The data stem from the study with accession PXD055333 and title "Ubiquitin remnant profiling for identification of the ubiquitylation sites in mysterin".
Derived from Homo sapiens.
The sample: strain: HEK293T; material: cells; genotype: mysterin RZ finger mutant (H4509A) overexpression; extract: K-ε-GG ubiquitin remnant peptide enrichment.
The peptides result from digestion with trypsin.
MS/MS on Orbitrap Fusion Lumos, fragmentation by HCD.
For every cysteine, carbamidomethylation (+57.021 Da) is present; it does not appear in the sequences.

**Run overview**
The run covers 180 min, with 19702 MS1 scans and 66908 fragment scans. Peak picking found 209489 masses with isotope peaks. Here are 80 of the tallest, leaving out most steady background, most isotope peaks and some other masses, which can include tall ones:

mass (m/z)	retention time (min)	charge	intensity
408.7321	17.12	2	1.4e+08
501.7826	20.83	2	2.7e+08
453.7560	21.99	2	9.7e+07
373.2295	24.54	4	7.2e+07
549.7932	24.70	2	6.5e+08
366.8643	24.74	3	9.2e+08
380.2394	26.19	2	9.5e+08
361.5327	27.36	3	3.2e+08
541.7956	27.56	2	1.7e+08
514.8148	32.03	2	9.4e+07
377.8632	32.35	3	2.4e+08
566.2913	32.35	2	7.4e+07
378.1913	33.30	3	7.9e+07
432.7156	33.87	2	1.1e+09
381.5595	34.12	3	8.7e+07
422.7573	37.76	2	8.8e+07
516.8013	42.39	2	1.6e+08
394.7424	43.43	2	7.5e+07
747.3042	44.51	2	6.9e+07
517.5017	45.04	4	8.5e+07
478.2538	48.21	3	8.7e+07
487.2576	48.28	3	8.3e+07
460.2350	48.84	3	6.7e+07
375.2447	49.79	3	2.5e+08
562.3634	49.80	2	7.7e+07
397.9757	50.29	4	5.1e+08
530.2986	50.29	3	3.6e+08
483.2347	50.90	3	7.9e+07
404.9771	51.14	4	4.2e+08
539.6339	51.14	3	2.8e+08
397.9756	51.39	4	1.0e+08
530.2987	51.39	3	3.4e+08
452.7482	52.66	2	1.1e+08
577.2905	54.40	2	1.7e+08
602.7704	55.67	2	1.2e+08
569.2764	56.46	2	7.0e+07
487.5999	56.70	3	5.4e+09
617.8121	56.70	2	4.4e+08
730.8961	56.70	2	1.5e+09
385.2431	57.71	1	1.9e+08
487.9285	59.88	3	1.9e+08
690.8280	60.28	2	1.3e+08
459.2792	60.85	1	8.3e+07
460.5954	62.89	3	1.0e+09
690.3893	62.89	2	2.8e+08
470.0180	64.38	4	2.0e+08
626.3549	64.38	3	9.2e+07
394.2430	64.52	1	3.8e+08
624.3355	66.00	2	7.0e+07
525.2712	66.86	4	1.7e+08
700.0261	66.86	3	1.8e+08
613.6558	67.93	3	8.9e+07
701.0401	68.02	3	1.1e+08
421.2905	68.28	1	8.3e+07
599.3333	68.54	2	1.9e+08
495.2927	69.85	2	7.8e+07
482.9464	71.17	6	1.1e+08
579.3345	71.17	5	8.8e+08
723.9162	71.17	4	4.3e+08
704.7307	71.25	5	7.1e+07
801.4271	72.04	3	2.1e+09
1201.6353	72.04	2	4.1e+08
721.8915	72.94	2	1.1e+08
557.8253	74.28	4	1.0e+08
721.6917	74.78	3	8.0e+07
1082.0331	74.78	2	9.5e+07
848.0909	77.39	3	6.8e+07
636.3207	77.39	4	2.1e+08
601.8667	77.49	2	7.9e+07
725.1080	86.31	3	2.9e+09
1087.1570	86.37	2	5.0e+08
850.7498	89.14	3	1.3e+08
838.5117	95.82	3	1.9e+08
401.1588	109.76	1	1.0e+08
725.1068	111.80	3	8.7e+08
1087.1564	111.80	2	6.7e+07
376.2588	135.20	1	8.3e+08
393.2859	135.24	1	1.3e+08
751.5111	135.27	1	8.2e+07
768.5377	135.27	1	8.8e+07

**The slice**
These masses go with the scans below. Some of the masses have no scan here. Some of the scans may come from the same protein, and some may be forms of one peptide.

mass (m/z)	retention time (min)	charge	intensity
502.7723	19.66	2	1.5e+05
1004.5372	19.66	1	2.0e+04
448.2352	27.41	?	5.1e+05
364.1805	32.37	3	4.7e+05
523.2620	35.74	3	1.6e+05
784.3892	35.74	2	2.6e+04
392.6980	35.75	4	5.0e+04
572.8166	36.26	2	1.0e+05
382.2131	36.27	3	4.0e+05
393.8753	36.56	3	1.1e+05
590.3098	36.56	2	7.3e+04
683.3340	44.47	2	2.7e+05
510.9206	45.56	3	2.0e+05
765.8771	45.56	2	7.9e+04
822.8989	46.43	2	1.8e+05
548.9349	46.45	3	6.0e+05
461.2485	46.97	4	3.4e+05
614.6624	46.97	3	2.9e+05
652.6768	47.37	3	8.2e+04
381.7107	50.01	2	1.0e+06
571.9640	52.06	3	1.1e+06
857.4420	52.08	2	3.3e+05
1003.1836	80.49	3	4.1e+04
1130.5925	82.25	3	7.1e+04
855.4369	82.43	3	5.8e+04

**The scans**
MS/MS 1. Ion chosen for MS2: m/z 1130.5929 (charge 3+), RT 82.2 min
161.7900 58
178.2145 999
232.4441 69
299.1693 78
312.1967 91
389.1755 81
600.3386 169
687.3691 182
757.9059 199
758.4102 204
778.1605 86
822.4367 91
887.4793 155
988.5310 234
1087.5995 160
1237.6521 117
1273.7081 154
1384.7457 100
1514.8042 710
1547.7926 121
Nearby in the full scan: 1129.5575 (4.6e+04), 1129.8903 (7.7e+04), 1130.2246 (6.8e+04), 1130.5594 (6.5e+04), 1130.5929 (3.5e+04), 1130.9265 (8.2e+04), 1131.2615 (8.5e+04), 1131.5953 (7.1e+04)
Interpretation: IAPTK[GG]NEQQLFYISQPGSSVVTSLSPGEAVK
Posterior probability: 90%
Runners-up: none found
Explained peaks:
- y6+, 600.3386
- y7+, 687.3691
- y16++, 757.9059
- y16++ iso1, 758.4102
- b13-NH3++, 822.4367
- y9+, 887.4793
- y10+, 988.5310
- y11+, 1087.5995
- b10+, 1237.6521
- y13+, 1273.7081
- b11+, 1384.7457
- y16+, 1514.8042
- b12+, 1547.7926

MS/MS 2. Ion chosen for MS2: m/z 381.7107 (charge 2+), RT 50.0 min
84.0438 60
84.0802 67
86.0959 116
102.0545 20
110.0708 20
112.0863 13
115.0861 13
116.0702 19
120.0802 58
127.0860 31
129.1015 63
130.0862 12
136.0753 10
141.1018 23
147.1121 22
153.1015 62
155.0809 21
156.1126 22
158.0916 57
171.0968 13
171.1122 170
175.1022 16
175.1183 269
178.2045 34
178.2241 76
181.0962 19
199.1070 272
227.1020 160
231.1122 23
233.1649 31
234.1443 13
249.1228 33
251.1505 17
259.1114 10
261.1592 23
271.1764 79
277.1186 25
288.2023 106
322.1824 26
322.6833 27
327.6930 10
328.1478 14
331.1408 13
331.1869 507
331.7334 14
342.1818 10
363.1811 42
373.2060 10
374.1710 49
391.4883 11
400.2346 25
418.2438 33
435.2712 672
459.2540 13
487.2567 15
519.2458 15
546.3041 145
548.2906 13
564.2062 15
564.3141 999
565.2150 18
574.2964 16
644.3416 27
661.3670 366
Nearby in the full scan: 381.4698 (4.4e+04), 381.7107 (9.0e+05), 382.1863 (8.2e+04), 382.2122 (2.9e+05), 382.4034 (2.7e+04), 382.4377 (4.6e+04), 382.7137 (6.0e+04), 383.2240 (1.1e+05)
Interpretation: not identified

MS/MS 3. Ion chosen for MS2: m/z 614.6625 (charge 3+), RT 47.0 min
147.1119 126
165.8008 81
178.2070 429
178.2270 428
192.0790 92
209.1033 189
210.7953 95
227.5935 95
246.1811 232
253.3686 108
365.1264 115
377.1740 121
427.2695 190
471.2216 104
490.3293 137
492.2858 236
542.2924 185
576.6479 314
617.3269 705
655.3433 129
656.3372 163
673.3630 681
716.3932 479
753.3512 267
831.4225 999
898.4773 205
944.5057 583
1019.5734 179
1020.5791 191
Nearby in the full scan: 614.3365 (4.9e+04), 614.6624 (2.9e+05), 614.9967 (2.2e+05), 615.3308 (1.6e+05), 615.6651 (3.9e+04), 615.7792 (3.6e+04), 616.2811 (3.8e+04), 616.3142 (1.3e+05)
Interpretation: KGAAVDGGK[GG]LDVGNAEVK
Posterior probability: 99%
Runners-up: none found
Explained peaks:
- y1+, 147.1119
- y2+, 246.1811
- b5+, 427.2695
- b6+, 542.2924
- y6+, 617.3269
- b8+, 656.3372
- y7+, 716.3932
- y8+, 831.4225
- b9+, 898.4773
- y9+, 944.5057

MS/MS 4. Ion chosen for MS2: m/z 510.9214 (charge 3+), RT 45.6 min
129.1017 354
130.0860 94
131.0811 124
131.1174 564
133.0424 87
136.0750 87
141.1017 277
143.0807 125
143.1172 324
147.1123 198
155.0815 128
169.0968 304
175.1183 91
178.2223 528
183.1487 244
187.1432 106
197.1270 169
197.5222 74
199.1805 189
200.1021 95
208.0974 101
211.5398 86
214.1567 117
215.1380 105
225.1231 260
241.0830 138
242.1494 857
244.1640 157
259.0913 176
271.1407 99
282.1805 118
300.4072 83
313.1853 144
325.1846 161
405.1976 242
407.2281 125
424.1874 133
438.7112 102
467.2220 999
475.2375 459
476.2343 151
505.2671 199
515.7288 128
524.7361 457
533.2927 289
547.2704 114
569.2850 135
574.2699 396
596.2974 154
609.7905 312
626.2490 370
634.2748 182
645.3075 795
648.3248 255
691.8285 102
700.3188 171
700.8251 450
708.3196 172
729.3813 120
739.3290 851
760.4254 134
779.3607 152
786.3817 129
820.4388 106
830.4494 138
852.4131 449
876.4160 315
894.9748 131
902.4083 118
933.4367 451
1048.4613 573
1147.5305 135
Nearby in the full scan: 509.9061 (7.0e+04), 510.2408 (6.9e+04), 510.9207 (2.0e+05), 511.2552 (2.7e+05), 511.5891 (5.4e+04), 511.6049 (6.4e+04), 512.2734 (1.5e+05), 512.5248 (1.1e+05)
Interpretation: LQAAVDGPMDKKEE
Posterior probability: 99%
Runners-up: none found
Explained peaks:
- int. AA, 143.0807
- int. GP, 155.0815
- int. QA, 200.1021
- a2+, 214.1567
- b2-NH3+, 225.1231
- b2+, 242.1494
- y2-H2O+, 259.0913
- int. QAA, 271.1407
- b3+, 313.1853
- y3+, 405.1976
- y7++, 438.7112
- y8++, 467.2220
- y9-H2O++, 515.7288
- y9++, 524.7361
- y4+, 533.2927
- y10++, 574.2699
- y11++, 609.7905
- y12++, 645.3075
- y5+, 648.3248
- y13-NH3++, 700.8251
- y6+, 779.3607
- y7+, 876.4160
- y8+, 933.4367
- y9+, 1048.4613
- y10+, 1147.5305

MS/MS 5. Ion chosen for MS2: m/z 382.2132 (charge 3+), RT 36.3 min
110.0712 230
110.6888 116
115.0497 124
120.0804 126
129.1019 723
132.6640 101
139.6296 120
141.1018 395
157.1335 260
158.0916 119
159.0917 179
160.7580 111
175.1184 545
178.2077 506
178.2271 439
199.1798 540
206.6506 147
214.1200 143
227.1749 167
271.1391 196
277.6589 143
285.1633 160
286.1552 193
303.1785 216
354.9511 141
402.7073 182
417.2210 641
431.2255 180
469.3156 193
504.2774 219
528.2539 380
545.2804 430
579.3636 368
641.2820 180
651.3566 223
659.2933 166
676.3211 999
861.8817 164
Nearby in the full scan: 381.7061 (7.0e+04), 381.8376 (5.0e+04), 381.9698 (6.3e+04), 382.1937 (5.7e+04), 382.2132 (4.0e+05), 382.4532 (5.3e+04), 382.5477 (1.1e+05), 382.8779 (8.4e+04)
Interpretation: LLK[GG]MQNQR
Posterior probability: 99%
Runners-up: none found
Explained peaks:
- y1-NH3+, 158.0916
- y1+, 175.1184
- a2+, 199.1798
- b2+, 227.1749
- y2-NH3+, 286.1552
- y2+, 303.1785
- y3+, 417.2210
- b3+, 469.3156
- y4-NH3+, 528.2539
- y4+, 545.2804
- y5-NH3+, 659.2933
- y5+, 676.3211

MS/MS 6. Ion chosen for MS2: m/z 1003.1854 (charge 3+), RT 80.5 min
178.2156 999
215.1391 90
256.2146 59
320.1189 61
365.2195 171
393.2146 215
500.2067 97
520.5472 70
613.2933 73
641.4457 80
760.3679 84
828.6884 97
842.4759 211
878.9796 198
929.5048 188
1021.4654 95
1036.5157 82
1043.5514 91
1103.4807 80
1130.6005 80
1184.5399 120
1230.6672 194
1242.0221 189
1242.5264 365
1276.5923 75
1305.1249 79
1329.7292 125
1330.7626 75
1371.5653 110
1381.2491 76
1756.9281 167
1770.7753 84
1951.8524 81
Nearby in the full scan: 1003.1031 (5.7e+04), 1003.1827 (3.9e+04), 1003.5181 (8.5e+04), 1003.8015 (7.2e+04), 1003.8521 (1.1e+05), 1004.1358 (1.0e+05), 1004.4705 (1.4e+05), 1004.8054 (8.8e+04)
Interpretation: NEQQLFYISQPGSSVVTSLSPGEAVK[GG]K
Posterior probability: 85%
Runners-up: none found
Explained peaks:
- b4+, 500.2067
- b5+, 613.2933
- b6+, 760.3679
- y7+, 842.4759
- y17++, 878.9796
- y8+, 929.5048
- b8+, 1036.5157
- y11+, 1230.6672
- y12+, 1329.7292
- y17+, 1756.9281

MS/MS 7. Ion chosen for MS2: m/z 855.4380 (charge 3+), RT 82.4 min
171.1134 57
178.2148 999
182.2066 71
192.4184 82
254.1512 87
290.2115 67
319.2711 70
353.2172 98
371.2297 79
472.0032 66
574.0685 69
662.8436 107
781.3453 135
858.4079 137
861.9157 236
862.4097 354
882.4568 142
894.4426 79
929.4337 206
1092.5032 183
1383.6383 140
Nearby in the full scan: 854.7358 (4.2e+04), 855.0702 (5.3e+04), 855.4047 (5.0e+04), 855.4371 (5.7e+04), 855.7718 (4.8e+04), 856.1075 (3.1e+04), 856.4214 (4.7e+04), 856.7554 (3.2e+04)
Interpretation: IASVLGISTPK[GG]YQYAIDEYYR
Posterior probability: 90%
Runners-up: none found
Explained peaks:
- b3-H2O+, 254.1512
- b4-H2O+, 353.2172
- b4+, 371.2297
- y6+, 858.4079
- y12++, 861.9157
- y12++ iso1, 862.4097
- y7+, 929.4337
- y8+, 1092.5032
- y10+, 1383.6383

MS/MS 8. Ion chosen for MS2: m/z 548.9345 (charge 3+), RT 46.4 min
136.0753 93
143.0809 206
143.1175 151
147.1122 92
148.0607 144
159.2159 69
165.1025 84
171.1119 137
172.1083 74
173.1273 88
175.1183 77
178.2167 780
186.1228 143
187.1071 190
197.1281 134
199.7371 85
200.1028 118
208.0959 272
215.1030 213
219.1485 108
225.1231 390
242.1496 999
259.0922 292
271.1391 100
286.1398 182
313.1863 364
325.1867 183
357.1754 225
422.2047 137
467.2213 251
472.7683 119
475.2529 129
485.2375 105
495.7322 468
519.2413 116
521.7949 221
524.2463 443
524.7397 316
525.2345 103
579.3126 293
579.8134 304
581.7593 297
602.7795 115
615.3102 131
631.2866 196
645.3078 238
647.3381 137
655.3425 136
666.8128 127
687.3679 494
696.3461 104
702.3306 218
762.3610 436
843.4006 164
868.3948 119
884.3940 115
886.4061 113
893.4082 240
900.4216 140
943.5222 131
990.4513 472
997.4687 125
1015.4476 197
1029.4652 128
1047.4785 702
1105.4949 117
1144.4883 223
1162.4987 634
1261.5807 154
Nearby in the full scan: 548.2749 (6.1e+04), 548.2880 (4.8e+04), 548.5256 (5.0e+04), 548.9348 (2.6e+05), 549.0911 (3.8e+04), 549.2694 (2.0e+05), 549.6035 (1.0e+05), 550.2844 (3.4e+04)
Relative to scan 4, this peptide measures about 114.04 Da heavier. Shared peaks include scan 4's b2+ and b3+. Shifted by that mass: that scan's y3+ to 519.2413, y4+ to 647.3381, y5+ to 762.3610, y6+ to 893.4082, y7+ to 990.4513.
Interpretation: LQAAVDGPMDKK[GG]EE
Posterior probability: 90%
Runners-up: LQAAVDGPMDK[GG]KEE, 5%
These differ only in where the modification sits.
Explained peaks, assuming the first:
- int. AA, 143.0809
- int. AV-CO, 143.1175
- y1+, 148.0607
- int. AV, 171.1119
- int. QA-CO, 172.1083
- int. VD-CO, 187.1071
- int. QA, 200.1028
- int. VD, 215.1030
- b2-NH3+, 225.1231
- b2+, 242.1496
- y2-H2O+, 259.0922
- int. QAA, 271.1391
- int. AVD, 286.1398
- b3+, 313.1863
- int. AAVD, 357.1754
- y7++, 495.7322
- y3+, 519.2413
- y8++, 524.2463
- y9++, 581.7593
- int. DKK[GG]E, 615.3102
- y10++, 631.2866
- y4+, 647.3381
- b7+, 655.3425
- y11++, 666.8128
- y12++, 702.3306
- y5+, 762.3610
- int. PMDKK[GG]E, 843.4006
- y6+, 893.4082
- y7+, 990.4513
- y8-H2O+, 1029.4652
- y8+, 1047.4785
- y9-H2O+, 1144.4883
- y9+, 1162.4987
- y10+, 1261.5807

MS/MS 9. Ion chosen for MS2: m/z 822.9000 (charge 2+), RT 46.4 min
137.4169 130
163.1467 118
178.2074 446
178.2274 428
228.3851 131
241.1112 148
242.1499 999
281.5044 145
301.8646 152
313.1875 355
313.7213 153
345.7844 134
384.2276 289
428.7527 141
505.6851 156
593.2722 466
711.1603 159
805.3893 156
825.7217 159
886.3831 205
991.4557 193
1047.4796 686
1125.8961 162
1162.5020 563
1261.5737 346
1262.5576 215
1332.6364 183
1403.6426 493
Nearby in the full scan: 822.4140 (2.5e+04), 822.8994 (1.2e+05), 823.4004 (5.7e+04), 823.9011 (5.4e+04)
Interpretation: LQAAVDGPMDKK[GG]EE
Posterior probability: 45%
Runners-up: LQAAVDGPMDK[GG]KEE, 45%
These differ only in where the modification sits.
Explained peaks, assuming the first:
- b2+, 242.1499
- b3+, 313.1875
- b4+, 384.2276
- y8+, 1047.4796
- y9+, 1162.5020
- y10+, 1261.5737
- y12+, 1403.6426

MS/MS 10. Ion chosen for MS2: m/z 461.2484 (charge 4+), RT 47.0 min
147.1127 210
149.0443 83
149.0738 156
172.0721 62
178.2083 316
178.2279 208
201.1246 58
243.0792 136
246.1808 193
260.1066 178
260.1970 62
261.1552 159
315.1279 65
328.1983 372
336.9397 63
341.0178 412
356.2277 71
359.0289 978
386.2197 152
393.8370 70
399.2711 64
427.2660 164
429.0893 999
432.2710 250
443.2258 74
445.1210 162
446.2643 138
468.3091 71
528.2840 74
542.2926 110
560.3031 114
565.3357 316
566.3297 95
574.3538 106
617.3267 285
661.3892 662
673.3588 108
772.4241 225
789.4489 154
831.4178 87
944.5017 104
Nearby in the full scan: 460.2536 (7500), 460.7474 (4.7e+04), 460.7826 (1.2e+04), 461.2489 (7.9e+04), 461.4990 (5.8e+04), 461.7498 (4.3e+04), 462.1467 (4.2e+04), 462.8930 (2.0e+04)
Same neutral mass as scan 3, in a different charge state and at about the same time. The peaks in common include that scan's b5+, b6+, y1+, y2+, y6+, y8+ and y9+.
Interpretation: KGAAVDGGK[GG]LDVGNAEVK
Posterior probability: 99%
Runners-up: none found
Explained peaks:
- y1+, 147.1127
- y2+, 246.1808
- int. NAE, 315.1279
- b4+, 328.1983
- a5+, 399.2711
- b5+, 427.2660
- y4+, 446.2643
- b6+, 542.2926
- y5+, 560.3031
- y6+, 617.3267
- y8+, 831.4178
- y9+, 944.5017

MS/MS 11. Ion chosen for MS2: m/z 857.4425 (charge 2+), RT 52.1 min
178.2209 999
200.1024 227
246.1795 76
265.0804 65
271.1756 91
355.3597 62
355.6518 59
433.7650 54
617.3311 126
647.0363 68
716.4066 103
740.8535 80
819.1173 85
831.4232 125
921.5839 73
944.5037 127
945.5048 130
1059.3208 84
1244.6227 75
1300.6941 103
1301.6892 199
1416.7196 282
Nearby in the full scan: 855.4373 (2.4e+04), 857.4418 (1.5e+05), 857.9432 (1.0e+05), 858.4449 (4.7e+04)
Relative to scan 10, the neutral mass is about 128.09 Da lighter. The peaks in common include that scan's y2+, y6+, y8+ and y9+. Shifted by that mass: that scan's b4+ to 200.1024 (b3+ here).
Interpretation: GAAVDGGK[GG]LDVGNAEVK
Posterior probability: 90%
Runners-up: none found
Explained peaks:
- b3+, 200.1024
- y2+, 246.1795
- y6+, 617.3311
- y7+, 716.4066
- y8+, 831.4232
- y9+, 944.5037
- y9+ iso1, 945.5048
- y12+, 1300.6941

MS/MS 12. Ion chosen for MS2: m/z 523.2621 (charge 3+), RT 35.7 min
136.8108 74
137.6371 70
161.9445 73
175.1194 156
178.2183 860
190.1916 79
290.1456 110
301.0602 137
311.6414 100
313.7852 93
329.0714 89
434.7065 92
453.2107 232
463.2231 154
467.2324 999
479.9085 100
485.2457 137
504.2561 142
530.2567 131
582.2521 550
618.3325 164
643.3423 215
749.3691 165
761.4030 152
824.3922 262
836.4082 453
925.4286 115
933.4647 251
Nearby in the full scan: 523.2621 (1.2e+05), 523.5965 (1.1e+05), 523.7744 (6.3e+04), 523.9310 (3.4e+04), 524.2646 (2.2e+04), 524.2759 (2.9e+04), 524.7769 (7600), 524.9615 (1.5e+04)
Interpretation: KQSEGLTK[GG]EYDR
Posterior probability: 99%
Runners-up: none found
Explained peaks:
- y1+, 175.1194
- y2+, 290.1456
- y3+, 453.2107
- y6++, 463.2231
- b5+, 530.2567
- y4+, 582.2521
- b6+, 643.3423
- y5+, 824.3922

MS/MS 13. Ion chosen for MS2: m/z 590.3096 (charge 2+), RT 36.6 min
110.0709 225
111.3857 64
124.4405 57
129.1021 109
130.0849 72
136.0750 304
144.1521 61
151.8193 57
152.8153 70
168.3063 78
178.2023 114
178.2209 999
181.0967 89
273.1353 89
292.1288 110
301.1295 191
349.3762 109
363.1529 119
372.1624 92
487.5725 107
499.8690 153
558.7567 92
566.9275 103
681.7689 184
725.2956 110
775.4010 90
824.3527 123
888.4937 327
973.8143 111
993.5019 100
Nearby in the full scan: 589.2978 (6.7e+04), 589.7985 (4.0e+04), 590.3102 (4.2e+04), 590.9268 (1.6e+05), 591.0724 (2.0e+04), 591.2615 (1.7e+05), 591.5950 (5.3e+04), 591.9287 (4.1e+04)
Interpretation: YQLEK[GG]TQR
Posterior probability: 90%
Runners-up: none found
Explained peaks:
- Y immonium, 136.0750
- b2+, 292.1288
- y5+, 775.4010
- y6+, 888.4937

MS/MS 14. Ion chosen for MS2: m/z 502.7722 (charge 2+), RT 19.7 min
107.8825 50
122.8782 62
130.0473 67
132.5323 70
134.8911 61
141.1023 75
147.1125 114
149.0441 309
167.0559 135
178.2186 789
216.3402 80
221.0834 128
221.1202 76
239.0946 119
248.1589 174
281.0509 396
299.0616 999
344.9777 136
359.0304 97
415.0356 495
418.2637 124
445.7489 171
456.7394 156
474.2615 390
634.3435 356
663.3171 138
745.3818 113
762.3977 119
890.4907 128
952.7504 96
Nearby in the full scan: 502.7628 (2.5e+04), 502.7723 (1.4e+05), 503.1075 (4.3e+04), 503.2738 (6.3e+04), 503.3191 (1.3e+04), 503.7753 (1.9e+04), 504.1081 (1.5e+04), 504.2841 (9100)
Interpretation: K[GG]QSEGLTK
Posterior probability: 99%
Runners-up: none found
Explained peaks:
- y1+, 147.1125
- y2+, 248.1589
- y4+, 418.2637
- y6+, 634.3435
- y7-NH3+, 745.3818
- y7+, 762.3977

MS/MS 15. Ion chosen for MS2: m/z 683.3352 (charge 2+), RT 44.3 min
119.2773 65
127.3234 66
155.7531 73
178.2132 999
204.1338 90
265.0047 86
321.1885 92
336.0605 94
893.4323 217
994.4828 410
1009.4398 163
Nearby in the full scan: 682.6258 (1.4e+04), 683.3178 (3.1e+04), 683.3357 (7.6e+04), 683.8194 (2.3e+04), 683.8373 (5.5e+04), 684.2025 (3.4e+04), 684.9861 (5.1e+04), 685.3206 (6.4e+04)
Interpretation: EK[GG]TGEEINFGK
Posterior probability: 90%
Runners-up: none found
Explained peaks:
- y2+, 204.1338
- y8+, 893.4323
- y9+, 994.4828

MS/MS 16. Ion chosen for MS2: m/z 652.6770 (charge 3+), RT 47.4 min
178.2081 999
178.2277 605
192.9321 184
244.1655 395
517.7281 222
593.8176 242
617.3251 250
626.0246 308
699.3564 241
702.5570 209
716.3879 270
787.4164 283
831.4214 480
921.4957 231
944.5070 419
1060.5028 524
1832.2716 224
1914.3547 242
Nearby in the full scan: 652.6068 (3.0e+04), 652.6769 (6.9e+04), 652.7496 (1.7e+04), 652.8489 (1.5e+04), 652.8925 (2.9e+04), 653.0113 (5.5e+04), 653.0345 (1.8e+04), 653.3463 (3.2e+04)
Interpretation: K[GG]GAAVDGGK[GG]LDVGNAEVK
Posterior probability: 35%
Runners-up: none found
Explained peaks:
- y10++, 593.8176
- y6+, 617.3251
- y7-NH3+, 699.3564
- y7+, 716.3879
- y8+, 831.4214
- y9+, 944.5070

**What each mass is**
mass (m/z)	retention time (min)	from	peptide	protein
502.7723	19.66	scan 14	K[GG]QSEGLTK	BCAP31
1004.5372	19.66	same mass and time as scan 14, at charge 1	K[GG]QSEGLTK	BCAP31
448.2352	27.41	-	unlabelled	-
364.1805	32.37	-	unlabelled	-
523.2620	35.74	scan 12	KQSEGLTK[GG]EYDR	BCAP31
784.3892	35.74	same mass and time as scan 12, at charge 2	KQSEGLTK[GG]EYDR	BCAP31
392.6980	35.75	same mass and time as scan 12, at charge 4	KQSEGLTK[GG]EYDR	BCAP31
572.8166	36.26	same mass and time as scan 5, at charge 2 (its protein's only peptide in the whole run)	LLK[GG]MQNQR	FTL (rests on one peptide)
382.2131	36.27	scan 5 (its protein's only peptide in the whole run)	LLK[GG]MQNQR	FTL (rests on one peptide)
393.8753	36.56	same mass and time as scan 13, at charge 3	YQLEK[GG]TQR	MRE11
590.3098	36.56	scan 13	YQLEK[GG]TQR	MRE11
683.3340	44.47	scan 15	EK[GG]TGEEINFGK	MRE11
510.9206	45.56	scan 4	LQAAVDGPMDKKEE	BCAP31
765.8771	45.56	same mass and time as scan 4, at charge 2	LQAAVDGPMDKKEE	BCAP31
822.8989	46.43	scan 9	LQAAVDGPMDKK[GG]EE (site uncertain)	BCAP31
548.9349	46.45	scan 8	LQAAVDGPMDKK[GG]EE (site uncertain)	BCAP31
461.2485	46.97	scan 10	KGAAVDGGK[GG]LDVGNAEVK	BCAP31
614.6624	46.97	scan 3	KGAAVDGGK[GG]LDVGNAEVK	BCAP31
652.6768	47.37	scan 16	K[GG]GAAVDGGK[GG]LDVGNAEVK (only a guess)	BCAP31, if the peptide is right
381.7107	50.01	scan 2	unlabelled	-
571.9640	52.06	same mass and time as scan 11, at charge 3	GAAVDGGK[GG]LDVGNAEVK	BCAP31
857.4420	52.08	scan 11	GAAVDGGK[GG]LDVGNAEVK	BCAP31
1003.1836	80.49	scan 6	NEQQLFYISQPGSSVVTSLSPGEAVK[GG]K	MRE11
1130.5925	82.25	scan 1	IAPTK[GG]NEQQLFYISQPGSSVVTSLSPGEAVK	MRE11
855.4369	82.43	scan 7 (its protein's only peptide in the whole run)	IASVLGISTPK[GG]YQYAIDEYYR	FAM177A1 (rests on one peptide)

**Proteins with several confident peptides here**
- Scans 1, 6, 13 and 15: 4 peptides of Double-strand break repair protein MRE11 (MRE11, P49959). These scans cover residues 251-282, 406-416 and 476-483 of its 708 residues.
- Scans 3, 4, 8, 9, 10, 11, 12 and 14: 5 peptides of B-cell receptor-associated protein 31 (BCAP31, P51572). These scans cover residues 159-176, 214-225 and 233-246 of its 246 residues. Scan 16 may belong here too.